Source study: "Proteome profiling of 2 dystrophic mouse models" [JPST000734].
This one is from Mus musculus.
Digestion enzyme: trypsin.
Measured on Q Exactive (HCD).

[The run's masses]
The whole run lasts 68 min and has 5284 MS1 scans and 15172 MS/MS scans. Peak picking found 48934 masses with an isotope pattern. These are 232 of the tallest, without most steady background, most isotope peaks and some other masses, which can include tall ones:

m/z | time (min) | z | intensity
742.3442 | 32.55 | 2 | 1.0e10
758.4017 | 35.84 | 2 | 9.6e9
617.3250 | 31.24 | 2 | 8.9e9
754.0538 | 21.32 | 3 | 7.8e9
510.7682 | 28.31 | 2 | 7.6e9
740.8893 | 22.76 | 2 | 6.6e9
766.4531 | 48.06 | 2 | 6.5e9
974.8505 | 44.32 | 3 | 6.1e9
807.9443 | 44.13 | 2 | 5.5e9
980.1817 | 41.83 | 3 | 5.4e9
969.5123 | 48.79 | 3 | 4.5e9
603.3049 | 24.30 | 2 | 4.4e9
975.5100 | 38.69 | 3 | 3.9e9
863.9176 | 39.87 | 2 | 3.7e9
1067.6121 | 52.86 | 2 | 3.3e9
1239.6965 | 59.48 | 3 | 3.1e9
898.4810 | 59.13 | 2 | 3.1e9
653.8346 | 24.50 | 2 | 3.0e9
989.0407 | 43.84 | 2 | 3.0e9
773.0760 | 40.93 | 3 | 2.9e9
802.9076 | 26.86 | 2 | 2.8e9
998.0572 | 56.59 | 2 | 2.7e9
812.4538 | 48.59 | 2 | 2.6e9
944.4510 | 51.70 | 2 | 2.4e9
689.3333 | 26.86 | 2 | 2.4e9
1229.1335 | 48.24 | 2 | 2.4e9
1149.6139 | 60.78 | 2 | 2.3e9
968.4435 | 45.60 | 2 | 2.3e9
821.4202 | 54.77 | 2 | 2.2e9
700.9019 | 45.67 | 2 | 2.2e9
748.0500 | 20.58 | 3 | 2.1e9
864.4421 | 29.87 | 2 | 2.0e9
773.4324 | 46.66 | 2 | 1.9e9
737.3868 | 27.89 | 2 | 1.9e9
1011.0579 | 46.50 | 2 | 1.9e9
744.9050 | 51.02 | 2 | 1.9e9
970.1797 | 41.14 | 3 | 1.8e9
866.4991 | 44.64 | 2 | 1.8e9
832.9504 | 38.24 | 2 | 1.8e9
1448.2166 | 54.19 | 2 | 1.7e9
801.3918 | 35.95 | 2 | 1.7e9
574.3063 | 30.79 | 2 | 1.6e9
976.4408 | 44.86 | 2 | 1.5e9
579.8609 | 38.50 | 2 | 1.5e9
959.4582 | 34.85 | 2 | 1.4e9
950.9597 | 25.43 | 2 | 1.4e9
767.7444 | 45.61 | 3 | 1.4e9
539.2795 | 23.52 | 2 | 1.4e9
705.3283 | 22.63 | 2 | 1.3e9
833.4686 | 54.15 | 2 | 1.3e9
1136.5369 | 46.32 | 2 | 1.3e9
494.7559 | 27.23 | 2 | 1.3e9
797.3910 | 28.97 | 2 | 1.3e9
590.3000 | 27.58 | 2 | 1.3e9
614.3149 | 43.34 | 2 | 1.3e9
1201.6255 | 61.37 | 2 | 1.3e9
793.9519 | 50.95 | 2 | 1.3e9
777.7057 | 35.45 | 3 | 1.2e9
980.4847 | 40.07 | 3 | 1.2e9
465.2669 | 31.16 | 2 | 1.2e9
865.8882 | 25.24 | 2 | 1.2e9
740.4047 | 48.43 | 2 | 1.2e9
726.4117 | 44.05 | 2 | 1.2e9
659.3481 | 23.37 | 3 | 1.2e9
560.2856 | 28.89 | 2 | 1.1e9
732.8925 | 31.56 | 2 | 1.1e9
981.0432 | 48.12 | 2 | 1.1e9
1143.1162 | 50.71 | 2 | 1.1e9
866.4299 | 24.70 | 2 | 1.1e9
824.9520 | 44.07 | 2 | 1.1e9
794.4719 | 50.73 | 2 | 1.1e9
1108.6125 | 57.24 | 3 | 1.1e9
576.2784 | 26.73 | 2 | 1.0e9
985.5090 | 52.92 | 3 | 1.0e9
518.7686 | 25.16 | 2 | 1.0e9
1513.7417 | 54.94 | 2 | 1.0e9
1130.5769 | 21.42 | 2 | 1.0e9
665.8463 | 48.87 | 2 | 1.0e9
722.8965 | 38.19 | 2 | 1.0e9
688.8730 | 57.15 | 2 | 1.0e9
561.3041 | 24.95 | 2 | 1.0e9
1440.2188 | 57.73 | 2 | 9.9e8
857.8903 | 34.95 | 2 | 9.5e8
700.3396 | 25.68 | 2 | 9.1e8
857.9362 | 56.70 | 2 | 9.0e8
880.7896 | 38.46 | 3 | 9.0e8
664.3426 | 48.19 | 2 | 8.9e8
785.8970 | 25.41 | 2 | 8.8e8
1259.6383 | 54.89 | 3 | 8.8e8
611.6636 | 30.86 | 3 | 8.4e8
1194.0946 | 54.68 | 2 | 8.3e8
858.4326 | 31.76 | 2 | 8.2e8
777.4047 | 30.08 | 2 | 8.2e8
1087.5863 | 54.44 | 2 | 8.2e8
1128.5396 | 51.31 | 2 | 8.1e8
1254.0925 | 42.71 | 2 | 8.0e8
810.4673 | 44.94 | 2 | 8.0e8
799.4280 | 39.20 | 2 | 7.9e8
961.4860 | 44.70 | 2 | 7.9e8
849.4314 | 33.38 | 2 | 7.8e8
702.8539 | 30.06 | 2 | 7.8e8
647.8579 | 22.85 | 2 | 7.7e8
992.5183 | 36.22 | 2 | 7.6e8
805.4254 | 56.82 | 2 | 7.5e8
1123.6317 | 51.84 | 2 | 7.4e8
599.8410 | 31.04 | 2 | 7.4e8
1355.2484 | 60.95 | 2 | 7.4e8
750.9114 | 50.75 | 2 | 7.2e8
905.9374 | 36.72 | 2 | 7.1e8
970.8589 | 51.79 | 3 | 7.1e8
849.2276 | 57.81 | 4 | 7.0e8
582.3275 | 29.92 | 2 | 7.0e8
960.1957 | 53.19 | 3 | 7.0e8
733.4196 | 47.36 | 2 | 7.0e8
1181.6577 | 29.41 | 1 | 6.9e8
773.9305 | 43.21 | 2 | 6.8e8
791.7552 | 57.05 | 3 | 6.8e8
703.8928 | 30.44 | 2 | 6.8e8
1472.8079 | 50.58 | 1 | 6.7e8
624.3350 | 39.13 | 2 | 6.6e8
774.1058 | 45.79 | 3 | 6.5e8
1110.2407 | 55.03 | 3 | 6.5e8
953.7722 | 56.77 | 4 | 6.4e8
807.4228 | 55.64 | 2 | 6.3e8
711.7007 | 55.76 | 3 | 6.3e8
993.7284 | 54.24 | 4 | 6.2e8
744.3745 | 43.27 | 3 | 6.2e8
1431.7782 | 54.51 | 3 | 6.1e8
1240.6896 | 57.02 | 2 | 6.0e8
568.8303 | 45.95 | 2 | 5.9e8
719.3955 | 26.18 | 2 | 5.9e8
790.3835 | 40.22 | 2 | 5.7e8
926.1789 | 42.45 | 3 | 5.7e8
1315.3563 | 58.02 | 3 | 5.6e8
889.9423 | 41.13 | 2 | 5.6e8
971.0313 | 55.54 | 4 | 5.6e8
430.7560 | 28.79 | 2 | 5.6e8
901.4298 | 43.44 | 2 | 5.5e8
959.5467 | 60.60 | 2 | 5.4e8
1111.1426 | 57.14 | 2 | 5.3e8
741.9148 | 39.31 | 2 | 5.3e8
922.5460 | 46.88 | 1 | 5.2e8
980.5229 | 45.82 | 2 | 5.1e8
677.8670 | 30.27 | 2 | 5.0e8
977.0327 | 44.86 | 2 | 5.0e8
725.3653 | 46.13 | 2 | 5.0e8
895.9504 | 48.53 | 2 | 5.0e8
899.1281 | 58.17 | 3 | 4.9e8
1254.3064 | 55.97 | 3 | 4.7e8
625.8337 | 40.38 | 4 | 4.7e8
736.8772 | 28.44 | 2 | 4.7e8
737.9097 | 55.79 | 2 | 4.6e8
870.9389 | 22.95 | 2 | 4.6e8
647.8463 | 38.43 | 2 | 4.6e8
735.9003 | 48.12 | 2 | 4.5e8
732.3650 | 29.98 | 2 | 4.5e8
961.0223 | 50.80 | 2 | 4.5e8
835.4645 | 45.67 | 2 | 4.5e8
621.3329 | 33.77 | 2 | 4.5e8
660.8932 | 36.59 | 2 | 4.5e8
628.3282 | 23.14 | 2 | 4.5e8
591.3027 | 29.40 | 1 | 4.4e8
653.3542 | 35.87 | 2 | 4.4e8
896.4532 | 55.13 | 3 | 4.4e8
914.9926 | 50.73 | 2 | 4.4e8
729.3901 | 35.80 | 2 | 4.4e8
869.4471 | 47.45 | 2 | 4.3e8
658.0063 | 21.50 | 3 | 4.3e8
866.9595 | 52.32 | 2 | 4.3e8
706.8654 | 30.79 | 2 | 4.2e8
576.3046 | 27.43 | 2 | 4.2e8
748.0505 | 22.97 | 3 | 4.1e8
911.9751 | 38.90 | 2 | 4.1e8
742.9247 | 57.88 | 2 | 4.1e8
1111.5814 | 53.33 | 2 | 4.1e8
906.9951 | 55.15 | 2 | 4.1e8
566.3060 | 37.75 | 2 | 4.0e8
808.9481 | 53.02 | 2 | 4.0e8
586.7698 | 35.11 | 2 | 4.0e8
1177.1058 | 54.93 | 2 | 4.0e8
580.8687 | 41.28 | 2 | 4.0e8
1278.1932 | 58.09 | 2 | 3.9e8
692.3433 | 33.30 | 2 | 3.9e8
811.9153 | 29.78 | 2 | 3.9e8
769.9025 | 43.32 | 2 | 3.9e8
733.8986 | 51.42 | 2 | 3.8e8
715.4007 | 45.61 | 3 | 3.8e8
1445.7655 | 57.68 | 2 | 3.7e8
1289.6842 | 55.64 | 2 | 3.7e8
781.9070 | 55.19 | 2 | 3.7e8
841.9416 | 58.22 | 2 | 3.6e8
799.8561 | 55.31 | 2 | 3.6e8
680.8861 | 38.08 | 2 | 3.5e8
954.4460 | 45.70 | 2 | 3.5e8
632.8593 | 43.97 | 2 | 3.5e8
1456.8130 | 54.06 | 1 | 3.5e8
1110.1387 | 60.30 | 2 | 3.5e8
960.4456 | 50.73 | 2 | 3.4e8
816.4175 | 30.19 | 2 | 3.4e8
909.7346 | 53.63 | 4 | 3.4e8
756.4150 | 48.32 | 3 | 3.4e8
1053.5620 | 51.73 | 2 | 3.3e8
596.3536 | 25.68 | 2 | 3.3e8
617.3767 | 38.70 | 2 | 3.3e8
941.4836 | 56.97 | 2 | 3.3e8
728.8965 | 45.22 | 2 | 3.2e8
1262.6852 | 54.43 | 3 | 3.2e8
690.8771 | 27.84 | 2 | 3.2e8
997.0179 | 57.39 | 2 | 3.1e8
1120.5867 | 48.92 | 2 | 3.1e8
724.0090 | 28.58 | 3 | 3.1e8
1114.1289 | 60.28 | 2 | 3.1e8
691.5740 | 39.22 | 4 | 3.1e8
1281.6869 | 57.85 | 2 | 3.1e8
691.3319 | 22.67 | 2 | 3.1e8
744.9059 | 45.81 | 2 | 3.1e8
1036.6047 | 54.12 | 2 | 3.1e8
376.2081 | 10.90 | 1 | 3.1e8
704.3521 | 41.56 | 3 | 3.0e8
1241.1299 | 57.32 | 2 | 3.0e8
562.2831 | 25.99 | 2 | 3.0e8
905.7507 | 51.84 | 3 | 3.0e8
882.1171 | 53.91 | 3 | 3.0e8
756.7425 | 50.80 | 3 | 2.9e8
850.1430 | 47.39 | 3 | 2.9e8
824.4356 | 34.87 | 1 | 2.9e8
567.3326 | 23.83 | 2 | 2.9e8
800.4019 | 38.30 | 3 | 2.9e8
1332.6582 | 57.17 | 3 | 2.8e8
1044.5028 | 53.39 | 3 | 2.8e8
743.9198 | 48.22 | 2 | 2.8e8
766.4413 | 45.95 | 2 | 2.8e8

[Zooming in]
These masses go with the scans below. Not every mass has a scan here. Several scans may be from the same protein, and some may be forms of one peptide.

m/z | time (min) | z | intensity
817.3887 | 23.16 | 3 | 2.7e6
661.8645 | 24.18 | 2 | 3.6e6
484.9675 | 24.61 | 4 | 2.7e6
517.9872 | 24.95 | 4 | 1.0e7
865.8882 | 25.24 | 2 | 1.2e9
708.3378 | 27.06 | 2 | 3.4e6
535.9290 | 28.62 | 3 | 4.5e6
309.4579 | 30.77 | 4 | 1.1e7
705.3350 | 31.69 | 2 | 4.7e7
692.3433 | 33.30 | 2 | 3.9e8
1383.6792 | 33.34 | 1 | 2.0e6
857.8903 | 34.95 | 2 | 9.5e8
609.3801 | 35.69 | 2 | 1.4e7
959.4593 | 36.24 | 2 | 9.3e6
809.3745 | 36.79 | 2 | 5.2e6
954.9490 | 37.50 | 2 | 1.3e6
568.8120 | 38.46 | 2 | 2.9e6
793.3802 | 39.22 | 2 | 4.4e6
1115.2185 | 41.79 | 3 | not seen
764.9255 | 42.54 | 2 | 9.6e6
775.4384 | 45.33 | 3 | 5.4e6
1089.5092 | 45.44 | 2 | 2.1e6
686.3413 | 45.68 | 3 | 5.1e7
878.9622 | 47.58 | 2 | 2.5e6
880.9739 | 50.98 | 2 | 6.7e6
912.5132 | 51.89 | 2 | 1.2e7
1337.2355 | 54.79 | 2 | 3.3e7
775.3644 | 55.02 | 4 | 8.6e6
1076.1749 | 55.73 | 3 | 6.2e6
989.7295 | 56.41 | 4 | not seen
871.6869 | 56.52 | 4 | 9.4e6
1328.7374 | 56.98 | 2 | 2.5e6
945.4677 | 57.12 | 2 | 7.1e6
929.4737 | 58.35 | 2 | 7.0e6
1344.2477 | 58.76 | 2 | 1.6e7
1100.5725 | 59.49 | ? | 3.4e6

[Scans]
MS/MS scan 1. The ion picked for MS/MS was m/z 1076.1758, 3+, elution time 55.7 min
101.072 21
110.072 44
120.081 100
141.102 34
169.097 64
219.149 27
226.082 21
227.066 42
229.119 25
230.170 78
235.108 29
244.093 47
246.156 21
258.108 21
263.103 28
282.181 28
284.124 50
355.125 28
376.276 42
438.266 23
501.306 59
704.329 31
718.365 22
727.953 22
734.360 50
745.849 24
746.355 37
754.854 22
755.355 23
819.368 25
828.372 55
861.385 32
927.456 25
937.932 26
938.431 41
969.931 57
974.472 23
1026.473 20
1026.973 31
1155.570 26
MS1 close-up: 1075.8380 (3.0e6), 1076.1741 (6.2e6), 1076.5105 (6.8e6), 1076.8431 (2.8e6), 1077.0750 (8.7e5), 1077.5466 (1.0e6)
Marked peaks: 438.266 is b2 | 927.456 is b6 | 1155.570 is b8 | 704.329 is b10++ | 754.854 is b11++ | 828.372 is b12++ | 969.931 is b15++ | 1026.473 is b16++ | 244.093 is y2-H2O | 745.849 is b11-H2O++ | 819.368 is b12-H2O++ | 258.108 is AAD internal | 282.181 is LPA internal | 284.124 is PAD internal | 101.072 is imm(Q) | 110.072 is imm(H) | 120.081 is imm(F) | 230.170 is tag ion | 746.355 is b11-H2O++ isotope | 755.355 is b11++ isotope | 1026.973 is b16++ isotope
Top candidate: [TMT6plex]-AHC[Carbamidomethyl]LSEVEHDTM[Oxidation]PADLPAIAADFVEDQ
Conf.: 75%
From: Albumin (Alb, P07724), if the peptide is right

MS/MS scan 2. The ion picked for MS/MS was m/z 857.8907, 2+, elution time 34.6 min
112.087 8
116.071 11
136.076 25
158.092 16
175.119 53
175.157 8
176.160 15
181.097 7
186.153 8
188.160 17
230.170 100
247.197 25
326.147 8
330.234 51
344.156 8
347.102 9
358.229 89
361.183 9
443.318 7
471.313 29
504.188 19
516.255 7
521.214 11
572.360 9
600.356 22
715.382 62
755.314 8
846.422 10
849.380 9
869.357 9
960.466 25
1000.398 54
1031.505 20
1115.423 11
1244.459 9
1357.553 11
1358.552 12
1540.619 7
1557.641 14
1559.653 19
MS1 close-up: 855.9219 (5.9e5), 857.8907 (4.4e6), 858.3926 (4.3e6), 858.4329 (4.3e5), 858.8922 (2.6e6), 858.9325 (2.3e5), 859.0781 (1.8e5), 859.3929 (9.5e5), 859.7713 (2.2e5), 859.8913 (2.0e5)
Marked peaks: 175.119 is y1 | 361.183 is y3 | 521.214 is y4 | 755.314 is y6 | 869.357 is y7 | 1000.398 is y8 | 1115.423 is y9 | 1244.459 is y10 | 1357.553 is y11 | 358.229 is b1 | 471.313 is b2 | 600.356 is b3 | 715.382 is b4 | 846.422 is b5 | 960.466 is b6 | 1031.505 is b7 | 158.092 is y1-NH3 | 344.156 is y3-NH3 | 504.188 is y4-NH3 | 330.234 is a1 | 443.318 is a2 | 572.360 is a3 | 849.380 is precursor-NH3++ | 347.102 is C[Carbamidomethyl]GE internal | 112.087 is imm(R-NH3) | 136.076 is imm(Y) | 230.170 is tag ion | 1358.552 is y11 isotope
Top candidate: [TMT6plex]-QLEDMNAYC[Carbamidomethyl]GER
Conf.: 99%
From: Myosin-binding protein C, slow-type (Mybpc1, Q6P6L5)

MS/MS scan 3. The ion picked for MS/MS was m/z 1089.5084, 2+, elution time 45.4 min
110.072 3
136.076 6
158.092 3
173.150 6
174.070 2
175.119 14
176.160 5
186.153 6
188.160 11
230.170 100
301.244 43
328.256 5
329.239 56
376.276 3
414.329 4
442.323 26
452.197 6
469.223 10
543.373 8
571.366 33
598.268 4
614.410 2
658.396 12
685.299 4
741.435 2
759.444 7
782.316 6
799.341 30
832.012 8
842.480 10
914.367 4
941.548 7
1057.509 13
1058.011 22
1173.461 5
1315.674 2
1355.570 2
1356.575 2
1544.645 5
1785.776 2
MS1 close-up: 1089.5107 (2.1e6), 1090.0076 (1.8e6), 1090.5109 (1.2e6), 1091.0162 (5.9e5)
Marked peaks: 175.119 is y1 | 469.223 is y3 | 598.268 is y4 | 685.299 is y5 | 799.341 is y6 | 914.367 is y7 | 1173.461 is y9 | 329.239 is b1 | 442.323 is b2 | 571.366 is b3 | 658.396 is b4 | 759.444 is b5 | 158.092 is y1-NH3 | 452.197 is y3-NH3 | 782.316 is y6-NH3 | 1355.570 is y11-CH4SO | 1785.776 is y15-CH4SO | 741.435 is b5-H2O | 842.480 is b6-CH4SO | 941.548 is b7-CH4SO | 1315.674 is b10-CH4SO | 301.244 is a1 | 414.329 is a2 | 543.373 is a3 | 1057.509 is precursor-CH4SO++ | 136.076 is imm(Y) | 230.170 is tag ion | 1058.011 is precursor-CH4SO++ isotope | 1356.575 is y11-CH4SO isotope
Top candidate: [TMT6plex]-VLESTM[Oxidation]VC[Carbamidomethyl]VDNSEYMR
Conf.: 99%
From: 26S proteasome non-ATPase regulatory subunit 4 (Psmd4, O35226)

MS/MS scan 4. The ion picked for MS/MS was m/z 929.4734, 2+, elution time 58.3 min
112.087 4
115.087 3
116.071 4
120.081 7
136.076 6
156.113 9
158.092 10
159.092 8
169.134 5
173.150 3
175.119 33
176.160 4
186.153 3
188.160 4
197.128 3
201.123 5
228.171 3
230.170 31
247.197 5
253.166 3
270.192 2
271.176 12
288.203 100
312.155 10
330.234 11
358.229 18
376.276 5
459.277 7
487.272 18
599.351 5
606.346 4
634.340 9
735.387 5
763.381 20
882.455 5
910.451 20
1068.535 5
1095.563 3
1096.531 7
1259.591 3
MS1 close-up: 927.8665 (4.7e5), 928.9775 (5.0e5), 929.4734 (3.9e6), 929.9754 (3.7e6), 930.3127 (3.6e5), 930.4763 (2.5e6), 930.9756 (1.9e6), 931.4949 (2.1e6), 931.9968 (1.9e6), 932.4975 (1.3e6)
Marked peaks: 175.119 is y1 | 288.203 is y2 | 599.351 is y5 | 1095.563 is y8 | 358.229 is b1 | 487.272 is b2 | 634.340 is b3 | 763.381 is b4 | 910.451 is b5 | 1096.531 is b6 | 1259.591 is b7 | 158.092 is y1-NH3 | 270.192 is y2-H2O | 271.176 is y2-NH3 | 330.234 is a1 | 459.277 is a2 | 606.346 is a3 | 735.387 is a4 | 882.455 is a5 | 1068.535 is a6 | 169.134 is PV-CO internal | 197.128 is PV internal | 312.155 is PVD internal | 112.087 is imm(R-NH3) | 120.081 is imm(F) | 136.076 is imm(Y) | 159.092 is imm(W) | 230.170 is tag ion
Top candidate: [TMT6plex]-QEFEFWYPVDLR
Conf.: 99%
From: Leucine--tRNA ligase, cytoplasmic (Lars1, Q8BMJ2)

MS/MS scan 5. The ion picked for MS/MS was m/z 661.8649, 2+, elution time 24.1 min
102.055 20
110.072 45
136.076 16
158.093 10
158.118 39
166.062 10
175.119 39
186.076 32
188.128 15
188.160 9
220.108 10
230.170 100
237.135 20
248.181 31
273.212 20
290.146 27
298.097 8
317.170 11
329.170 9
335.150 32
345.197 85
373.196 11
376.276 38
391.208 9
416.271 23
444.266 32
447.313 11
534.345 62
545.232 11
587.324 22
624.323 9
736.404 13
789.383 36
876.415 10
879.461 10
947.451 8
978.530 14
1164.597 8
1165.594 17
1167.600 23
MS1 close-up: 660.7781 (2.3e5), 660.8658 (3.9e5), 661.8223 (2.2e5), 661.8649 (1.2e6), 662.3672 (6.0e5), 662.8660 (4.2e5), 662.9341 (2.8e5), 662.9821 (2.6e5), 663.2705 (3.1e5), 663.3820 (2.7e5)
Marked peaks: 376.276 is y1 | 447.313 is y2 | 534.345 is y3 | 736.404 is y5 | 879.461 is y6 | 978.530 is y7 | 345.197 is b1 | 444.266 is b2 | 587.324 is b3 | 789.383 is b5 | 876.415 is b6 | 947.451 is b7 | 416.271 is a2 | 230.170 is tag ion
Top candidate: [TMT6plex]-DVE[Methyl]SDSAK[TMT6plex]
Conf.: 90%
From: Protein disulfide-isomerase (P4hb, P09103)

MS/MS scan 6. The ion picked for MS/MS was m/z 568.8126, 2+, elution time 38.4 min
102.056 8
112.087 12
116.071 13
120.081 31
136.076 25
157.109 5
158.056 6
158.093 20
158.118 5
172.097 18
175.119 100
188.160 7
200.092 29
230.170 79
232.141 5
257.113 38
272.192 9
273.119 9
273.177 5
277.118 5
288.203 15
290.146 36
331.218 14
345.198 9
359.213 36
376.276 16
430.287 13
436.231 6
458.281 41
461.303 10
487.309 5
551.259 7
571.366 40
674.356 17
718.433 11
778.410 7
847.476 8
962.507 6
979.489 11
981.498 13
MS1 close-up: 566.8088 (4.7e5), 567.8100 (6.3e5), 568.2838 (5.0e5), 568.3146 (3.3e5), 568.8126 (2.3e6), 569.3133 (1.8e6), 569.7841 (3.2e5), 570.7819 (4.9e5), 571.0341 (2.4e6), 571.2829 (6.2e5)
Marked peaks: 175.119 is y1 | 290.146 is y2 | 778.410 is y6 | 359.213 is b1 | 458.281 is b2 | 571.366 is b3 | 718.433 is b4 | 847.476 is b5 | 962.507 is b6 | 157.109 is y1-H2O | 158.093 is y1-NH3 | 273.119 is y2-NH3 | 331.218 is a1 | 430.287 is a2 | 277.118 is FE internal | 102.056 is imm(E) | 112.087 is imm(R-NH3) | 120.081 is imm(F) | 230.170 is tag ion
Top candidate: [TMT6plex]-EVLFEDR
Conf.: 99%
From: Lysine-specific demethylase 9 (Rsbn1, Q80T69)

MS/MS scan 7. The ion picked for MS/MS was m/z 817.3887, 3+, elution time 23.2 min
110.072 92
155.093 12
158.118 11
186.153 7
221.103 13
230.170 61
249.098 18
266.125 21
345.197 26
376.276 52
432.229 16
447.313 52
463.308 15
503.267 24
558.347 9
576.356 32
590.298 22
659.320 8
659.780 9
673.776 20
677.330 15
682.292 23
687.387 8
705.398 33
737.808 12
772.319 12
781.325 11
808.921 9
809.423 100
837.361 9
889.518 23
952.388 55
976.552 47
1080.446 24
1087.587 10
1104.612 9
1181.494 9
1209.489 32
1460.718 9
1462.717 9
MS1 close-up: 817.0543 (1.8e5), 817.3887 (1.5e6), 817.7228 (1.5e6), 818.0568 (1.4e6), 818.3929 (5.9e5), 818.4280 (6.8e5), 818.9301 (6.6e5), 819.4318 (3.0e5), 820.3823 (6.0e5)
Marked peaks: 376.276 is y1 | 447.313 is y2 | 576.356 is y3 | 705.398 is y4 | 889.518 is y6 | 976.552 is y7 | 1104.612 is y8 | 345.197 is b1 | 432.229 is b2 | 503.267 is b3 | 590.298 is b4 | 677.330 is b5 | 837.361 is b6 | 952.388 is b7 | 1080.446 is b8 | 1209.489 is b9 | 673.776 is b10++ | 737.808 is b11++ | 781.325 is b12++ | 558.347 is y3-H2O | 687.387 is y4-H2O | 1087.587 is y8-NH3 | 659.320 is b5-H2O | 772.319 is b12-H2O++ | 1181.494 is a9 | 266.125 is HQ internal | 110.072 is imm(H) | 230.170 is tag ion
Top candidate: [TMT6plex]-N[Deamidated]SASSC[Carbamidomethyl]DQEHQSALEEAK[TMT6plex]
Conf.: 99%
From: SPARC-related modular calcium-binding protein 2 (Smoc2, Q8CD91)

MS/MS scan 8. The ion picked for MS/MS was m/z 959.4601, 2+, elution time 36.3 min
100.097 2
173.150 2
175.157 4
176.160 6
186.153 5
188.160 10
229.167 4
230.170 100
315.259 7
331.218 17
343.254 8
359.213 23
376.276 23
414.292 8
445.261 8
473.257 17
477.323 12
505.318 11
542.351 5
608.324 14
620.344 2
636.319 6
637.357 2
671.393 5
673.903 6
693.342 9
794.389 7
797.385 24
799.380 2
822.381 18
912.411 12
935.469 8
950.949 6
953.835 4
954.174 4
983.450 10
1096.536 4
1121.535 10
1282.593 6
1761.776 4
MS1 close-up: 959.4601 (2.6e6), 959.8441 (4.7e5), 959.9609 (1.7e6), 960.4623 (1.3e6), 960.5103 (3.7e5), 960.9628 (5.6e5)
Marked peaks: 376.276 is y1 | 477.323 is y2 | 637.357 is y3 | 797.385 is y4 | 912.411 is y5 | 983.450 is y6 | 1096.536 is y7 | 1282.593 is y9 | 359.213 is b1 | 473.257 is b2 | 636.319 is b3 | 693.342 is b4 | 822.381 is b5 | 935.469 is b6 | 1121.535 is b8 | 331.218 is a1 | 445.261 is a2 | 608.324 is a3 | 794.389 is a5 | 950.949 is precursor-NH3++ | 230.170 is tag ion
Top candidate: [TMT6plex]-ENYGELADC[Carbamidomethyl]C[Carbamidomethyl]TK[TMT6plex]
Conf.: 99%
From: Albumin (Alb, P07724)

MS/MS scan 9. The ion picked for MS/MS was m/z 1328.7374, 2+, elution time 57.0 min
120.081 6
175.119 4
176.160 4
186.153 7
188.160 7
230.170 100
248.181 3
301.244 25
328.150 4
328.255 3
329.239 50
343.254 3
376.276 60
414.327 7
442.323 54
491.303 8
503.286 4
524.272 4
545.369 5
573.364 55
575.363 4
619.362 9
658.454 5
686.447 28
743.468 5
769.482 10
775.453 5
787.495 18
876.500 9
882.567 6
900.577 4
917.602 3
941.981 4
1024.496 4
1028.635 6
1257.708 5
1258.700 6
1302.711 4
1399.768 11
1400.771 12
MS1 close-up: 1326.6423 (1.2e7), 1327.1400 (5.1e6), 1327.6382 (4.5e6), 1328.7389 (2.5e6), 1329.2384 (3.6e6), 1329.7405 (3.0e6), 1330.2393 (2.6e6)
Marked peaks: 376.276 is y1 | 491.303 is y2 | 619.362 is y3 | 775.453 is y5 | 876.500 is y6 | 1302.711 is y10 | 1399.768 is y11 | 329.239 is b1 | 442.323 is b2 | 573.364 is b3 | 686.447 is b4 | 787.495 is b5 | 900.577 is b6 | 1028.635 is b7 | 1257.708 is b9 | 769.482 is b5-H2O | 882.567 is b6-H2O | 301.244 is a1 | 414.327 is a2 | 545.369 is a3 | 658.454 is a4 | 524.272 is PPSLE internal | 230.170 is tag ion | 1400.771 is y11 isotope
Top candidate: [TMT6plex]-VLMLTLQNDPPSLETGVQDK[TMT6plex]
Conf.: 99%
From: Serine/threonine-protein kinase OSR1 (Oxsr1, Q6P9R2)

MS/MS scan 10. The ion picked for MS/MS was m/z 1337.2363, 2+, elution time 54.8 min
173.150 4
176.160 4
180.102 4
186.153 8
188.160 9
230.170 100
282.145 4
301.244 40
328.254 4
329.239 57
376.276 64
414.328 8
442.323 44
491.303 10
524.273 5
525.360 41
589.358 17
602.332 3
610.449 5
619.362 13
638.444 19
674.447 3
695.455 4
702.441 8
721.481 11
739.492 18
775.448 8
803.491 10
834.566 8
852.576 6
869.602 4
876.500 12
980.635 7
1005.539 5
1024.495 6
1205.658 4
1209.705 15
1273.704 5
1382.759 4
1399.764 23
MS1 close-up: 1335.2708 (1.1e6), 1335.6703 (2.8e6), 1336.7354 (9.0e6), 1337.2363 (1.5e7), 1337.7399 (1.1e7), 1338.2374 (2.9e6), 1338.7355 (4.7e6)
Marked peaks: 376.276 is y1 | 491.303 is y2 | 619.362 is y3 | 775.448 is y5 | 876.500 is y6 | 1005.539 is y7 | 1205.658 is y9 | 1399.764 is y11 | 329.239 is b1 | 442.323 is b2 | 589.358 is b3 | 702.441 is b4 | 803.491 is b5 | 1273.704 is b9 | 602.332 is y3-NH3 | 525.360 is b3-CH4SO | 638.444 is b4-CH4SO | 739.492 is b5-CH4SO | 852.576 is b6-CH4SO | 980.635 is b7-CH4SO | 1209.705 is b9-CH4SO | 301.244 is a1 | 414.328 is a2 | 674.447 is a4 | 282.145 is PPS internal | 524.273 is PPSLE internal | 230.170 is tag ion
Top candidate: [TMT6plex]-VLM[Oxidation]LTLQNDPPSLETGVQDK[TMT6plex] via the M+1 peak
Conf.: 99%
From: Serine/threonine-protein kinase OSR1 (Oxsr1, Q6P9R2)

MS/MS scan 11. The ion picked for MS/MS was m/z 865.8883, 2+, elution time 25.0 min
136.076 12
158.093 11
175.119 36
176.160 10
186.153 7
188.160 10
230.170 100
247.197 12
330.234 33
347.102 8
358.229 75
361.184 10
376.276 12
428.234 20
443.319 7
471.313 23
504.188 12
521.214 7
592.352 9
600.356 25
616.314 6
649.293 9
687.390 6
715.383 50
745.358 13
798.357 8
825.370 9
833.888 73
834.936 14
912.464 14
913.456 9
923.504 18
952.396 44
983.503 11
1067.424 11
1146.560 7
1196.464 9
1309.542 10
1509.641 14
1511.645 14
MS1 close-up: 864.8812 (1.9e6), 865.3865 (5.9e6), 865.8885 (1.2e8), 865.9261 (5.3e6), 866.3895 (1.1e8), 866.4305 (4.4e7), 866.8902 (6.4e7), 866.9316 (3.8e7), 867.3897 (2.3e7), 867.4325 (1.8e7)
Relative to scan 2, this peptide measures about 16.00 Da heavier. The peaks in common include scan 2's b1, b2, b3, b4, y1, y3 and y4.
Marked peaks: 175.119 is y1 | 361.184 is y3 | 521.214 is y4 | 358.229 is b1 | 471.313 is b2 | 600.356 is b3 | 715.383 is b4 | 158.093 is y1-NH3 | 504.188 is y4-NH3 | 952.396 is y8-CH4SO | 1067.424 is y9-CH4SO | 1196.464 is y10-CH4SO | 1309.542 is y11-CH4SO | 912.464 is b6-CH4SO | 983.503 is b7-CH4SO | 1146.560 is b8-CH4SO | 330.234 is a1 | 443.319 is a2 | 687.390 is a4 | 833.888 is precursor-CH4SO++ | 347.102 is C[Carbamidomethyl]GE internal | 136.076 is imm(Y) | 230.170 is tag ion
Top candidate: [TMT6plex]-QLEDM[Oxidation]NAYC[Carbamidomethyl]GER
Conf.: 99%
From: Myosin-binding protein C, slow-type (Mybpc1, Q6P6L5)

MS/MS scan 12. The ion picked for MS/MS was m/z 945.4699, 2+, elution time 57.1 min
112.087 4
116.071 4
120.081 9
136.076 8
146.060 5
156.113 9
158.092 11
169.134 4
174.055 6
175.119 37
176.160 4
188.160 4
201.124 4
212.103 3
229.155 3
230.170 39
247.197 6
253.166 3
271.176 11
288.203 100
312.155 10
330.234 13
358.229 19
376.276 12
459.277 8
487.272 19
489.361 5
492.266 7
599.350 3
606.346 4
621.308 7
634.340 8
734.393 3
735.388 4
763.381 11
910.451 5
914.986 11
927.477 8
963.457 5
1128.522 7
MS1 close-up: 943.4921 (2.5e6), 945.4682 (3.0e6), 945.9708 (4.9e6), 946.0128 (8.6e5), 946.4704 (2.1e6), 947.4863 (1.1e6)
Against scan 4, the neutral mass is about 31.99 Da heavier. The peaks in common include that scan's b1, b2, b3, b4, b5, y1, y2 and y5. Moved by the same mass: scan 4's b6 to 1128.522.
Marked peaks: 175.119 is y1 | 288.203 is y2 | 599.350 is y5 | 358.229 is b1 | 487.272 is b2 | 634.340 is b3 | 763.381 is b4 | 910.451 is b5 | 1128.522 is b6 | 158.092 is y1-NH3 | 271.176 is y2-NH3 | 963.457 is y7-NH3 | 330.234 is a1 | 459.277 is a2 | 606.346 is a3 | 735.388 is a4 | 312.155 is PVD internal | 112.087 is imm(R-NH3) | 120.081 is imm(F) | 136.076 is imm(Y) | 230.170 is tag ion
Top candidate: [TMT6plex]-QEFEFW[Dioxidation]YPVDLR
Conf.: 90%
From: Leucine--tRNA ligase, cytoplasmic (Lars1, Q8BMJ2)

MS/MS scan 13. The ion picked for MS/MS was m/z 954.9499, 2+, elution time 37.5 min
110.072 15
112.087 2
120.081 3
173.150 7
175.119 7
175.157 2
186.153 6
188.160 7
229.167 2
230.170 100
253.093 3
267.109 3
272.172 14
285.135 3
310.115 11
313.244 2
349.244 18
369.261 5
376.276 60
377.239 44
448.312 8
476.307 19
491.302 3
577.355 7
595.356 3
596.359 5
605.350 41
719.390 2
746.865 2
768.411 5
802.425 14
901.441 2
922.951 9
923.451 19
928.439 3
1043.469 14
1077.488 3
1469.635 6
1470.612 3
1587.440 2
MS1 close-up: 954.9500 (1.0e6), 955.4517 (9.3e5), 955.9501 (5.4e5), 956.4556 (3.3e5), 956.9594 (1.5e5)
Marked peaks: 376.276 is y1 | 491.302 is y2 | 719.390 is y4 | 377.239 is b1 | 476.307 is b2 | 605.350 is b3 | 768.411 is b4 | 928.439 is b5 | 1043.469 is b6 | 802.425 is y5-CH4SO | 1077.488 is y7-CH4SO | 349.244 is a1 | 448.312 is a2 | 577.355 is a3 | 922.951 is precursor-CH4SO++ | 120.081 is imm(F) | 230.170 is tag ion | 923.451 is precursor-CH4SO++ isotope
Top candidate: [TMT6plex]-FVEYC[Carbamidomethyl]DM[Oxidation]NNDK[TMT6plex]
Conf.: 99%
From: SPARC-related modular calcium-binding protein 2 (Smoc2, Q8CD91)

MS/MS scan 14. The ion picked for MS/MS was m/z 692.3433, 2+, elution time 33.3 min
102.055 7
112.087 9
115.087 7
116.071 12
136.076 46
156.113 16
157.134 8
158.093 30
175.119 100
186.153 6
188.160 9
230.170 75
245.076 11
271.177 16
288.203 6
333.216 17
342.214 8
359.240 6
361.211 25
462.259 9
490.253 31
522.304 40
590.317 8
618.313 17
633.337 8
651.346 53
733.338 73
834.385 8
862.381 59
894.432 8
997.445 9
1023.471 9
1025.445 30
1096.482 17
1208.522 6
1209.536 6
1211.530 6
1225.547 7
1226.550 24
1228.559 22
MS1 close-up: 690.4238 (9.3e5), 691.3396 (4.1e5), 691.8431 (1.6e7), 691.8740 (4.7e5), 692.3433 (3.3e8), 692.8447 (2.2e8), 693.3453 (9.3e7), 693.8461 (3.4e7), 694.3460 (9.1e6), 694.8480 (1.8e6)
Marked peaks: 175.119 is y1 | 288.203 is y2 | 359.240 is y3 | 522.304 is y4 | 651.346 is y5 | 894.432 is y7 | 1023.471 is y8 | 361.211 is b1 | 490.253 is b2 | 618.313 is b3 | 733.338 is b4 | 862.381 is b5 | 1025.445 is b6 | 1096.482 is b7 | 158.093 is y1-NH3 | 271.177 is y2-NH3 | 342.214 is y3-NH3 | 633.337 is y5-H2O | 333.216 is a1 | 462.259 is a2 | 590.317 is a3 | 834.385 is a5 | 997.445 is a6 | 245.076 is DE internal | 102.055 is imm(E) | 112.087 is imm(R-NH3) | 136.076 is imm(Y) | 230.170 is tag ion
Top candidate: [TMT6plex]-MEQDEYALR
Conf.: 99%
From: Trifunctional enzyme subunit beta, mitochondrial (Hadhb, Q99JY0)

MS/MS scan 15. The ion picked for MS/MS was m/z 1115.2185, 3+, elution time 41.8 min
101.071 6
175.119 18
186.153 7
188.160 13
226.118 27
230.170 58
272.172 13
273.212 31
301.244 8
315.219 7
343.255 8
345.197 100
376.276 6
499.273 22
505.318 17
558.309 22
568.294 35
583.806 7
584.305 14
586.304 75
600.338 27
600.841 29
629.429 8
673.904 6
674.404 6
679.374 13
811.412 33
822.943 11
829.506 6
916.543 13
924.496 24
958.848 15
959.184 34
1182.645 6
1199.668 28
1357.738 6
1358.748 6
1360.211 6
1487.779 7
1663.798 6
Marked peaks: 175.119 is y1 | 272.172 is y2 | 629.429 is y3 | 315.219 is y3++ | 829.506 is y5 | 916.543 is y6 | 1199.668 is y8 | 600.338 is y8++ | 1357.738 is y10 | 679.374 is y10++ | 345.197 is b1 | 499.273 is b3 | 586.304 is b4 | 811.412 is b6 | 924.496 is b7 | 1182.645 is y8-NH3 | 568.294 is b4-H2O | 558.309 is a4 | 226.118 is PQ internal | 101.071 is imm(Q) | 230.170 is tag ion | 600.841 is y8++ isotope | 1358.748 is y10 isotope
Top candidate: [TMT6plex]-DPGSPQLNQEAM[Oxidation]ADGVEGTPWSAEK[TMT6plex]PR via the M+2 peak
Conf.: 45%
Not ruled out: [TMT6plex]-DPGSPQLN[Deamidated]QEAM[Oxidation]ADGVEGTPWSAEK[TMT6plex]PR via the M+1 peak - 30%; [TMT6plex]-DPGSPQLNQ[Deamidated]EAM[Oxidation]ADGVEGTPWSAEK[TMT6plex]PR via the M+1 peak - 15%
The extra dalton could be deamidation or an isotope peak.
From: CapZ-interacting protein (Rcsd1, Q3UZA1)

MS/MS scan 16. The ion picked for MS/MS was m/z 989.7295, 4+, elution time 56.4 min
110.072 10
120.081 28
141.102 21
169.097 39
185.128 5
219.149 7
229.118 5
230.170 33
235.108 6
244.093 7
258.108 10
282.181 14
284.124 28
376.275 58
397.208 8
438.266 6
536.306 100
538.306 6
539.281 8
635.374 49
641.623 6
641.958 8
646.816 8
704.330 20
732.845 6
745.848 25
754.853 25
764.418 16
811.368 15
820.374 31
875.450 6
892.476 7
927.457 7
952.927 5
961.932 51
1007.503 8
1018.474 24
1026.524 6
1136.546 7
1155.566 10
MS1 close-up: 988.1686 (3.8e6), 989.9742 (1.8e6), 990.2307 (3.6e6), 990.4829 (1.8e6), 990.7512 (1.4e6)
Marked peaks: 376.275 is y1 | 536.306 is y2 | 635.374 is y3 | 764.418 is y4 | 892.476 is y5 | 1007.503 is y6 | 1136.546 is y7 | 438.266 is b2 | 927.457 is b6 | 1026.524 is b7 | 1155.566 is b8 | 646.816 is b9++ | 704.330 is b10++ | 754.853 is b11++ | 820.374 is b12++ | 961.932 is b15++ | 641.623 is b15+++ | 1018.474 is b16++ | 875.450 is y5-NH3 | 745.848 is b11-H2O++ | 811.368 is b12-H2O++ | 952.927 is b15-H2O++ | 141.102 is PA-CO internal | 169.097 is PA internal | 185.128 is AI internal | 229.118 is EV internal | 244.093 is DQ internal | 258.108 is QE internal | 282.181 is LPA internal | 284.124 is PAD internal | 397.208 is PADL internal | 539.281 is PAIAAD internal | 110.072 is imm(H) | 120.081 is imm(F) | 230.170 is tag ion | 641.958 is b15+++ isotope
Top candidate: [TMT6plex]-AHC[Carbamidomethyl]LSEVEHDTMPADLPAIAADFVEDQEVC[Carbamidomethyl]K[TMT6plex]
Conf.: 99%
From: Albumin (Alb, P07724)

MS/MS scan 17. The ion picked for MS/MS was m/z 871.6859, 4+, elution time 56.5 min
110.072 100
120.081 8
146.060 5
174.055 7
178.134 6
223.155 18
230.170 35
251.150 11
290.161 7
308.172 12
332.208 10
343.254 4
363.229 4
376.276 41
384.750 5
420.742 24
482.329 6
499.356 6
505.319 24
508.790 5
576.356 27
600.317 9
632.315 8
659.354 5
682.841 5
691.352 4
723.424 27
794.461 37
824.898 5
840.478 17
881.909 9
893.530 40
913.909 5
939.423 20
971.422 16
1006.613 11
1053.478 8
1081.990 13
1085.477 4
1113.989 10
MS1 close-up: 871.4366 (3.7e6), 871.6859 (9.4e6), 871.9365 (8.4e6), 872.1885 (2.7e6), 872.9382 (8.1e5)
Marked peaks: -
Top candidate: no reliable match

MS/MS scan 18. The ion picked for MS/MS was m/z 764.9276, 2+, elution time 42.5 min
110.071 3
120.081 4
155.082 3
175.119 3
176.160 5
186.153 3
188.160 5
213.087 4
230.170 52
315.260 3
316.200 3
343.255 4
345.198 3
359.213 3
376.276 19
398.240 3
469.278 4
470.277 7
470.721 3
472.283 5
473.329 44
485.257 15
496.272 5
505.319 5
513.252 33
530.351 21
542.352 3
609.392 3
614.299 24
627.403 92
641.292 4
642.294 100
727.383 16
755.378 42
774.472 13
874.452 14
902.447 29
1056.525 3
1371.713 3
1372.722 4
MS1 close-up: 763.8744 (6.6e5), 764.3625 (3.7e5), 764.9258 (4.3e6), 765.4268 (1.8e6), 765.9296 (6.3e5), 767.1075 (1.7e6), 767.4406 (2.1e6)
Marked peaks: 376.276 is y1 | 473.329 is y2 | 530.351 is y3 | 627.403 is y4 | 774.472 is y5 | 513.252 is b3 | 642.294 is b4 | 755.378 is b5 | 902.447 is b6 | 1056.525 is b8 | 609.392 is y4-H2O | 485.257 is a3 | 614.299 is a4 | 727.383 is a5 | 874.452 is a6 | 155.082 is PG internal | 120.081 is imm(F) | 230.170 is tag ion
Top candidate: [TMT6plex]-N[Ammonia-loss]GEEIFPGPK[TMT6plex]
Conf.: 70%
From: Myosin-binding protein C, slow-type (Mybpc1, Q6P6L5), if the peptide is right

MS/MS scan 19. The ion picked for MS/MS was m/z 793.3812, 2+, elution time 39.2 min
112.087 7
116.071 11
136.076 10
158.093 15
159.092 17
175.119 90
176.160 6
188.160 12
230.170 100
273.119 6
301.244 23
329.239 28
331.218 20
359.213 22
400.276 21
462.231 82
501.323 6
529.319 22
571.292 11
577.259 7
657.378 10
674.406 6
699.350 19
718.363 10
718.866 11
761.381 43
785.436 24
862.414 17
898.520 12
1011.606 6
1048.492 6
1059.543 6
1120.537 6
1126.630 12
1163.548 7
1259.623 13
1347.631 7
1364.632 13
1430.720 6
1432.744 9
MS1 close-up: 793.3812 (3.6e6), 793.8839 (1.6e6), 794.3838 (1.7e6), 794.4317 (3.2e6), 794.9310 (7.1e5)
Marked peaks: 175.119 is y1 | 359.213 is b1 | 158.093 is y1-NH3 | 273.119 is y2-NH3 | 1163.548 is y9-CH4SO | 571.292 is b3-CH4SO | 699.350 is b4-CH4SO | 862.414 is b5-CH4SO | 1048.492 is b6-CH4SO | 331.218 is a1 | 761.381 is precursor-CH4SO++ | 112.087 is imm(R-NH3) | 136.076 is imm(Y) | 159.092 is imm(W) | 230.170 is tag ion
Top candidate: [TMT6plex]-EM[Oxidation]EQYWAIDR
Conf.: 60%
From: Complement component C8 beta chain (C8b, Q8BH35), if the peptide is right

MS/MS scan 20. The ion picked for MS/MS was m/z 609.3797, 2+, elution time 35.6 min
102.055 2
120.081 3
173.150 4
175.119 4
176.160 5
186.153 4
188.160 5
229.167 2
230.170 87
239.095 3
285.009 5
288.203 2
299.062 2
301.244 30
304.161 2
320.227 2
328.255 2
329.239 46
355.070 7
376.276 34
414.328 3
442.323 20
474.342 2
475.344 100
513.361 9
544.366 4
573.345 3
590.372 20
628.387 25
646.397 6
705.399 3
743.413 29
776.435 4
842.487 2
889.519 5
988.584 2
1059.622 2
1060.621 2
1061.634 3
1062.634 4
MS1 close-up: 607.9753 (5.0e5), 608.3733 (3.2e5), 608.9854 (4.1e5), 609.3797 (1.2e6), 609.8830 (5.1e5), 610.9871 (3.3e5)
Marked peaks: 376.276 is y1 | 475.344 is y2 | 590.372 is y3 | 705.399 is y4 | 776.435 is y5 | 889.519 is y6 | 329.239 is b1 | 442.323 is b2 | 513.361 is b3 | 628.387 is b4 | 743.413 is b5 | 842.487 is b6 | 573.345 is y3-NH3 | 301.244 is a1 | 414.328 is a2 | 230.170 is tag ion
Top candidate: [TMT6plex]-VIADN[Deamidated]VK[TMT6plex]
Conf.: 99%
From: Triosephosphate isomerase (Tpi1, P17751)

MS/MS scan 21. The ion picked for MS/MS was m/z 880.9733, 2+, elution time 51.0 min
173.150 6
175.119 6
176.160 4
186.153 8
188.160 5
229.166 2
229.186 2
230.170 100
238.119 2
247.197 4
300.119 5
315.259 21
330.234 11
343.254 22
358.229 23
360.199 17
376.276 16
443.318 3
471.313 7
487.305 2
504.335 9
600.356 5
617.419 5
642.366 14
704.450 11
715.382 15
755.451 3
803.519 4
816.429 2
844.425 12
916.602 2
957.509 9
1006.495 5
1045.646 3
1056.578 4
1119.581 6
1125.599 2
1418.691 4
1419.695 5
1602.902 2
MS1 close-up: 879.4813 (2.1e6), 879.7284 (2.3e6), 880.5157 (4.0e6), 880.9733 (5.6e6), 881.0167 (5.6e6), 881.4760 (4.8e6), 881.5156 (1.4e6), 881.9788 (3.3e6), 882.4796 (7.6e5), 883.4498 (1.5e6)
Marked peaks: 175.119 is y1 | 360.199 is y3 | 1006.495 is y9 | 1119.581 is y10 | 1418.691 is y13 | 343.254 is b1 | 642.366 is b4 | 755.451 is b5 | 315.259 is a1 | 300.119 is PSD internal | 230.170 is tag ion | 1419.695 is y13 isotope
Top candidate: [TMT6plex]-LPSDLPGTLYDANR
Conf.: 90%
From: A disintegrin and metalloproteinase with thrombospondin motifs 1 (Adamts1, P97857)
Probable second peptide in the scan: [TMT6plex]-QLEDELVSLQK[TMT6plex] (2+), giving 376.276 is y1 | 471.313 is b2 | 504.335 is y2 | 600.356 is b3 | 617.419 is y3 | 704.450 is y4 | 715.382 is b4 | 803.519 is y5 | 844.425 is b5 | 916.602 is y6 | 957.509 is b6 | 1045.646 is y7 | 1056.578 is b7

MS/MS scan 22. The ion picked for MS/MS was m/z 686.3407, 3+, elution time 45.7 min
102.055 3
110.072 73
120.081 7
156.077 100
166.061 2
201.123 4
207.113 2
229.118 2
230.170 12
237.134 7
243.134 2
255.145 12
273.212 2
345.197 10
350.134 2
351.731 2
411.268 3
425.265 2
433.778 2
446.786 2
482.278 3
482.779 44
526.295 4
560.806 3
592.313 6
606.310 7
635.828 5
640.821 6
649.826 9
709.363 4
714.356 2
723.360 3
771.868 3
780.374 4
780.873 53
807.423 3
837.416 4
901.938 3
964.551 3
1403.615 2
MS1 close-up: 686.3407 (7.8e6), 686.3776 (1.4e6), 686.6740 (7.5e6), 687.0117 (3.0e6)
Marked peaks: 156.077 is y1 | 255.145 is y2 | 345.197 is b1 | 351.731 is b2++ | 425.265 is b3++ | 964.551 is b4 | 482.779 is b4++ | 526.295 is b5++ | 606.310 is b6++ | 649.826 is b7++ | 723.360 is b8++ | 780.873 is b9++ | 837.416 is b10++ | 901.938 is b11++ | 237.134 is y2-H2O | 640.821 is b7-H2O++ | 714.356 is b8-H2O++ | 771.868 is b9-H2O++ | 201.123 is DL-CO internal | 229.118 is DL internal | 243.134 is LE internal | 350.134 is FDS internal | 102.055 is imm(E) | 110.072 is imm(H) | 120.081 is imm(F) | 230.170 is tag ion
Top candidate: [TMT6plex]-DK[TMT6plex]FDSC[Carbamidomethyl]SFDLEVH
Conf.: 99%
From: Myosin-binding protein C, slow-type (Mybpc1, Q6P6L5)

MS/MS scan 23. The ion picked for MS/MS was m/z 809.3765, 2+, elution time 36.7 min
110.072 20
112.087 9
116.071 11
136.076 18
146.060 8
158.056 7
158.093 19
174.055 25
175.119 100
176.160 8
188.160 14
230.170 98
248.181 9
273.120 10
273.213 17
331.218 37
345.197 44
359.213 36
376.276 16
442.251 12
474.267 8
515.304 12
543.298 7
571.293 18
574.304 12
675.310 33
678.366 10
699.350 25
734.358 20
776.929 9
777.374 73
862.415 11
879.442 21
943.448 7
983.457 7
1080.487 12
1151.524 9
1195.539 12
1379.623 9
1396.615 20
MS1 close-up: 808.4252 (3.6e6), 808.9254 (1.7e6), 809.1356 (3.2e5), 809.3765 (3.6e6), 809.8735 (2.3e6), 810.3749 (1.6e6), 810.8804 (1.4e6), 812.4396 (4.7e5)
Marked peaks: 175.119 is y1 | 474.267 is y4 | 983.457 is y7 | 359.213 is b1 | 158.093 is y1-NH3 | 273.120 is y2-NH3 | 675.310 is y5-NH3 | 1195.539 is y9-CH4SO | 442.251 is b2-CH4SO | 571.293 is b3-CH4SO | 699.350 is b4-CH4SO | 862.415 is b5-CH4SO | 1080.487 is b6-CH4SO | 1151.524 is b7-CH4SO | 1379.623 is b9-CH4SO | 331.218 is a1 | 777.374 is precursor-CH4SO++ | 112.087 is imm(R-NH3) | 136.076 is imm(Y) | 230.170 is tag ion
Top candidate: [TMT6plex]-EM[Oxidation]EQYW[Dioxidation]AIDR
Conf.: 40%
From: Complement component C8 beta chain (C8b, Q8BH35), if the peptide is right

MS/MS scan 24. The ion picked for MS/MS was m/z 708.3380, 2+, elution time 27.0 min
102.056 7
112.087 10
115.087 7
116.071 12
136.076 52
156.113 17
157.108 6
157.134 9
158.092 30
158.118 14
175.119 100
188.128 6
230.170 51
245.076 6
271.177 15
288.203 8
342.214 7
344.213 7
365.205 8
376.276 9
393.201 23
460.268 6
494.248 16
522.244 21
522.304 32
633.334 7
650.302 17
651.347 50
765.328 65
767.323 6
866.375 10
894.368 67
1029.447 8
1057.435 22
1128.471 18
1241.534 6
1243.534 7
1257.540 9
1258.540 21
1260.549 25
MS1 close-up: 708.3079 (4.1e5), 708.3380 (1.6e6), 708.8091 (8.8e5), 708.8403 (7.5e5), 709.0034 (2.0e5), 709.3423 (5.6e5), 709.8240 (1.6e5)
Relative to scan 14, the neutral mass is about 31.99 Da heavier. The peaks in common include scan 14's y1, y2, y4 and y5. Shifted by that mass: that scan's b1 to 393.201, b2 to 522.244, b3 to 650.302, b4 to 765.328, b5 to 894.368.
Marked peaks: 175.119 is y1 | 288.203 is y2 | 522.304 is y4 | 651.347 is y5 | 393.201 is b1 | 522.244 is b2 | 650.302 is b3 | 765.328 is b4 | 894.368 is b5 | 1057.435 is b6 | 1128.471 is b7 | 157.108 is y1-H2O | 158.092 is y1-NH3 | 271.177 is y2-NH3 | 342.214 is y3-NH3 | 633.334 is y5-H2O | 365.205 is a1 | 494.248 is a2 | 866.375 is a5 | 245.076 is DE internal | 102.056 is imm(E) | 112.087 is imm(R-NH3) | 136.076 is imm(Y) | 230.170 is tag ion
Top candidate: [TMT6plex]-M[Dioxidation]EQDEYALR
Conf.: 90%
From: Trifunctional enzyme subunit beta, mitochondrial (Hadhb, Q99JY0)

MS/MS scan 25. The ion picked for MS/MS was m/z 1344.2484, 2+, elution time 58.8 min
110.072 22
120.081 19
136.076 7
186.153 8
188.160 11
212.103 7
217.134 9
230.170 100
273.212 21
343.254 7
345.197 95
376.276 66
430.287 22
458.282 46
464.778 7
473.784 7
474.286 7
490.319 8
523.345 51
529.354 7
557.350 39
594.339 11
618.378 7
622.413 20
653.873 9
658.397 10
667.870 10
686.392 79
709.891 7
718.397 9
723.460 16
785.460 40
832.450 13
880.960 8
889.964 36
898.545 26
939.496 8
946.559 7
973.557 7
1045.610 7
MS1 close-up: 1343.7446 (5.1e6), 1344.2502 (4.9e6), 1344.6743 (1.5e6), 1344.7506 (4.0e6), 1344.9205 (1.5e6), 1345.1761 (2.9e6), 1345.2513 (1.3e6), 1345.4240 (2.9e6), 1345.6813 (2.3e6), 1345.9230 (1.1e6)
Marked peaks: 376.276 is y1 | 490.319 is y2 | 618.378 is y3 | 973.557 is y6 | 345.197 is b1 | 458.282 is b2 | 557.350 is b3 | 686.392 is b4 | 785.460 is b5 | 898.545 is b6 | 1045.610 is b7 | 430.287 is a2 | 529.354 is a3 | 658.397 is a4 | 212.103 is PN internal | 120.081 is imm(F) | 230.170 is tag ion
Top candidate: [TMT6plex]-DIVEVLFTQPNVELNQQNK[TMT6plex] via the M+1 peak
Conf.: 99%
From: Osteoclast-stimulating factor 1 (Ostf1, Q62422)

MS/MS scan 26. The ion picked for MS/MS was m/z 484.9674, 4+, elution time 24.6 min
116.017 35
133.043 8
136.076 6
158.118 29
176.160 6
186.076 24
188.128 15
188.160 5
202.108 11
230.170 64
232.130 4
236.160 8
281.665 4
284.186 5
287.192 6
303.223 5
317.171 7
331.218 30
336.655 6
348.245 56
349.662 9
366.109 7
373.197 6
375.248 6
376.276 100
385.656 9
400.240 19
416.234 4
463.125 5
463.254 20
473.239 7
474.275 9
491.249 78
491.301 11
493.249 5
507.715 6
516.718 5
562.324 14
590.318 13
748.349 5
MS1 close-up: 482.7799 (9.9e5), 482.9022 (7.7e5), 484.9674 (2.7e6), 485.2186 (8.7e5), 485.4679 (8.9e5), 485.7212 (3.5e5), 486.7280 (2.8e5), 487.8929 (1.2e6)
Marked peaks: 376.276 is y1 | 491.301 is y2 | 331.218 is b1 | 491.249 is b2 | 590.318 is b3 | 474.275 is y2-NH3 | 748.349 is y4-NH3 | 473.239 is b2-H2O | 303.223 is a1 | 463.254 is a2 | 562.324 is a3 | 133.043 is imm(C(cam)) | 230.170 is tag ion
Top candidate: [TMT6plex]-TC[Carbamidomethyl]VADESAANC[Carbamidomethyl]DK[TMT6plex] plus a calcium ion in place of two protons (+37.947 Da), site not determined
Conf.: 40%
From: Albumin (Alb, P07724), if the peptide is right

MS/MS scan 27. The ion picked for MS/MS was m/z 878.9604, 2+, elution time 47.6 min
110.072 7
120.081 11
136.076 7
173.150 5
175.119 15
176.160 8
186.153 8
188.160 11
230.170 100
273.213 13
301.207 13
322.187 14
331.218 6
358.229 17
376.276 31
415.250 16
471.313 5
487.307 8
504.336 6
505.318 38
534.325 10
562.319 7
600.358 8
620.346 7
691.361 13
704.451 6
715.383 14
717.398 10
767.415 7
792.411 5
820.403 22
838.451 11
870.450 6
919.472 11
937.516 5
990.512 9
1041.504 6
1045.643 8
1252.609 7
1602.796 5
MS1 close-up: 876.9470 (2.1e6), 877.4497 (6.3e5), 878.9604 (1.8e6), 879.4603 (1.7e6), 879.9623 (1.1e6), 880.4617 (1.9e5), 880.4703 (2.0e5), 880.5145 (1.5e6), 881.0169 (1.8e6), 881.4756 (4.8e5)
Marked peaks: 376.276 is y1 | 505.318 is y2 | 620.346 is y3 | 767.415 is y4 | 838.451 is y5 | 937.516 is y6 | 301.207 is b1 | 415.250 is b2 | 562.319 is b3 | 691.361 is b4 | 820.403 is b5 | 919.472 is b6 | 990.512 is b7 | 1252.609 is b9 | 487.307 is y2-H2O | 273.213 is a1 | 534.325 is a3 | 792.411 is a5 | 870.450 is precursor-NH3++ | 120.081 is imm(F) | 230.170 is tag ion
Top candidate: [TMT6plex]-ANFEEVAFDEK[TMT6plex]
Conf.: 99%
From: Protein disulfide-isomerase (P4hb, P09103)

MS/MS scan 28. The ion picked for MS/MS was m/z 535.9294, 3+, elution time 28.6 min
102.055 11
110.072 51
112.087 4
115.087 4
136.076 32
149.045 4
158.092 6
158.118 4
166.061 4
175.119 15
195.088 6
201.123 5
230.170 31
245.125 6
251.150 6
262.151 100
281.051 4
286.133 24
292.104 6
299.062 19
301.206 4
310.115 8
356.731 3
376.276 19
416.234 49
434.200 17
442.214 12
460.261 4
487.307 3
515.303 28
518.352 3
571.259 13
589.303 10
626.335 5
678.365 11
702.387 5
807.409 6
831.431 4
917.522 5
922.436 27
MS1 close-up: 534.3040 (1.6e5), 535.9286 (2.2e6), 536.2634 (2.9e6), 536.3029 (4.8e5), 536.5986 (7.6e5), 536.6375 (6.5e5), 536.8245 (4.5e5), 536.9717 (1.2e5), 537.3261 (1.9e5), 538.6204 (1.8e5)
Marked peaks: 175.119 is y1 | 262.151 is y2 | 434.200 is y4 | 571.259 is y5 | 286.133 is y5++ | 301.206 is b1 | 416.234 is b2 | 515.303 is b3 | 678.365 is b4 | 807.409 is b5 | 922.436 is b6 | 158.092 is y1-NH3 | 245.125 is y2-NH3 | 487.307 is a3 | 195.088 is HG internal | 251.150 is IH internal | 310.115 is HGD internal | 102.055 is imm(E) | 110.072 is imm(H) | 112.087 is imm(R-NH3) | 136.076 is imm(Y) | 230.170 is tag ion
Top candidate: [TMT6plex]-ADVYEDIHGDSR
Conf.: 99%
From: SURP and G-patch domain-containing protein 2 (Sugp2, Q8CH09)

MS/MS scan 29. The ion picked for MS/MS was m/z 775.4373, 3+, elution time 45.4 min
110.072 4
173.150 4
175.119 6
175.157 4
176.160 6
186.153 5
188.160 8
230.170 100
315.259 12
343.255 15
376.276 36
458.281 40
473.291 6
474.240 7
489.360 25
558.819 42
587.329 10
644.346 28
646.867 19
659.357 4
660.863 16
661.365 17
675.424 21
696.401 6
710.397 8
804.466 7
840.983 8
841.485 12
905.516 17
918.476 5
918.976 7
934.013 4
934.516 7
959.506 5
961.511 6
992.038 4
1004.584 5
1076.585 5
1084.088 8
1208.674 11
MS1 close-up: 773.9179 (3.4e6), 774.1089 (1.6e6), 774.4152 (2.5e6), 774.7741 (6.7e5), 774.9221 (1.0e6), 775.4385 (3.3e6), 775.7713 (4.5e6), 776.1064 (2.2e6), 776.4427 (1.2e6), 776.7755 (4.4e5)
Marked peaks: 376.276 is y1 | 489.360 is y2 | 675.424 is y4 | 804.466 is y5 | 905.516 is y6 | 1004.584 is y7 | 1208.674 is y9 | 840.983 is y11++ | 934.013 is y13++ | 343.255 is b1 | 458.281 is b2 | 644.346 is b4 | 558.819 is b6++ | 587.329 is b7++ | 660.863 is b8++ | 710.397 is b9++ | 918.476 is b13++ | 315.259 is a1 | 473.291 is DK[TMT6plex] internal | 659.357 is DADK[TMT6plex] internal | 230.170 is tag ion | 661.365 is b8++ isotope | 841.485 is y11++ isotope | 918.976 is b13++ isotope | 934.516 is y13++ isotope
Top candidate: [TMT6plex]-IDADK[TMT6plex]DGFVTEGELK[TMT6plex]
Conf.: 99%
From: Calumenin (Calu, Q6XLQ8)

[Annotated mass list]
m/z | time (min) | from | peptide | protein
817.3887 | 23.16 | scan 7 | [TMT6plex]-N[Deamidated]SASSC[Carbamidomethyl]DQEHQSALEEAK[TMT6plex] | Smoc2
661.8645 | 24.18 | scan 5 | [TMT6plex]-DVE[Methyl]SDSAK[TMT6plex] | P4hb
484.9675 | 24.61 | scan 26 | [TMT6plex]-TC[Carbamidomethyl]VADESAANC[Carbamidomethyl]DK[TMT6plex] plus a calcium ion in place of two protons (+37.947 Da), site not determined (only a guess) | Alb, if the peptide is right
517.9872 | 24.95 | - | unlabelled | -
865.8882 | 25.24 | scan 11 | [TMT6plex]-QLEDM[Oxidation]NAYC[Carbamidomethyl]GER | Mybpc1
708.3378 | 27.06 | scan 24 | [TMT6plex]-M[Dioxidation]EQDEYALR | Hadhb
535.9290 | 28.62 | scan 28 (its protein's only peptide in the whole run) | [TMT6plex]-ADVYEDIHGDSR | Sugp2 (rests on one peptide)
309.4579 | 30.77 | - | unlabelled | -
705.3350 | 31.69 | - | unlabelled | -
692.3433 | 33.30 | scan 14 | [TMT6plex]-MEQDEYALR | Hadhb
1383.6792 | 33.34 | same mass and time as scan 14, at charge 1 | [TMT6plex]-MEQDEYALR | Hadhb
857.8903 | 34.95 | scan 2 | [TMT6plex]-QLEDMNAYC[Carbamidomethyl]GER | Mybpc1
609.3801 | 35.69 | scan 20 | [TMT6plex]-VIADN[Deamidated]VK[TMT6plex] | Tpi1
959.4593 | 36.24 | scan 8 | [TMT6plex]-ENYGELADC[Carbamidomethyl]C[Carbamidomethyl]TK[TMT6plex] | Alb
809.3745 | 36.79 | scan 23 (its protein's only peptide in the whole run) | [TMT6plex]-EM[Oxidation]EQYW[Dioxidation]AIDR (only a guess) | C8b, if the peptide is right (rests on one peptide)
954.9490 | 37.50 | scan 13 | [TMT6plex]-FVEYC[Carbamidomethyl]DM[Oxidation]NNDK[TMT6plex] | Smoc2
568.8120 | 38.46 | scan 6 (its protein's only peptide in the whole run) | [TMT6plex]-EVLFEDR | Rsbn1 (rests on one peptide)
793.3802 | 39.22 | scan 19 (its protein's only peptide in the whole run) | [TMT6plex]-EM[Oxidation]EQYWAIDR (uncertain) | C8b, if the peptide is right (rests on one peptide)
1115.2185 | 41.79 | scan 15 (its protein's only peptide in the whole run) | [TMT6plex]-DPGSPQLNQEAM[Oxidation]ADGVEGTPWSAEK[TMT6plex]PR via the M+2 peak (uncertain) | Rcsd1 (rests on one peptide)
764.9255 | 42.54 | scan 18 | [TMT6plex]-N[Ammonia-loss]GEEIFPGPK[TMT6plex] (uncertain) | Mybpc1, if the peptide is right
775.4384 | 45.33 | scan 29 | [TMT6plex]-IDADK[TMT6plex]DGFVTEGELK[TMT6plex] | Calu
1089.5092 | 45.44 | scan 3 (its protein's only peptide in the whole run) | [TMT6plex]-VLESTM[Oxidation]VC[Carbamidomethyl]VDNSEYMR | Psmd4 (rests on one peptide)
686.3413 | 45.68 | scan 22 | [TMT6plex]-DK[TMT6plex]FDSC[Carbamidomethyl]SFDLEVH | Mybpc1
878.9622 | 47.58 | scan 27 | [TMT6plex]-ANFEEVAFDEK[TMT6plex] | P4hb
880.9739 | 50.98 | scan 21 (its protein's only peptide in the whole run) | [TMT6plex]-LPSDLPGTLYDANR | Adamts1 (rests on one peptide)
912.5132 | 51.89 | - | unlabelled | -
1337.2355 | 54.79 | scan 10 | [TMT6plex]-VLM[Oxidation]LTLQNDPPSLETGVQDK[TMT6plex] via the M+1 peak | Oxsr1
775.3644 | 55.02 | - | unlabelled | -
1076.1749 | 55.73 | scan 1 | [TMT6plex]-AHC[Carbamidomethyl]LSEVEHDTM[Oxidation]PADLPAIAADFVEDQ (uncertain) | Alb, if the peptide is right
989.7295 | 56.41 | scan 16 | [TMT6plex]-AHC[Carbamidomethyl]LSEVEHDTMPADLPAIAADFVEDQEVC[Carbamidomethyl]K[TMT6plex] | Alb
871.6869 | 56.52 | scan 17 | unlabelled | -
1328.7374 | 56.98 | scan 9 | [TMT6plex]-VLMLTLQNDPPSLETGVQDK[TMT6plex] | Oxsr1
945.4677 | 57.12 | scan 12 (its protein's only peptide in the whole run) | [TMT6plex]-QEFEFW[Dioxidation]YPVDLR | Lars1 (rests on one peptide)
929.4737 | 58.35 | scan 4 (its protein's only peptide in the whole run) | [TMT6plex]-QEFEFWYPVDLR | Lars1 (rests on one peptide)
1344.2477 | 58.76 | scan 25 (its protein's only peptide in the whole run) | [TMT6plex]-DIVEVLFTQPNVELNQQNK[TMT6plex] via the M+1 peak | Ostf1 (rests on one peptide)
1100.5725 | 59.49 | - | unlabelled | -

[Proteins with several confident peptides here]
- Scans 2, 11 and 22: 2 peptides of Myosin-binding protein C, slow-type (Mybpc1, Q6P6L5). These scans cover residues 149-161 and 348-359 of its 1124 residues. Scan 18 may belong here too.
- Scans 5 and 27: 2 peptides of Protein disulfide-isomerase (P4hb, P09103). These scans cover residues 165-172 and 377-387 of its 509 residues.
- Scans 7 and 13: 2 peptides of SPARC-related modular calcium-binding protein 2 (Smoc2, Q8CD91). These scans cover residues 211-228 and 392-402 of its 447 residues.
- Scans 8 and 16: 2 peptides of Albumin (Alb, P07724). These scans cover residues 106-117 and 311-341 of its 608 residues. Scans 1 and 26 may belong here too.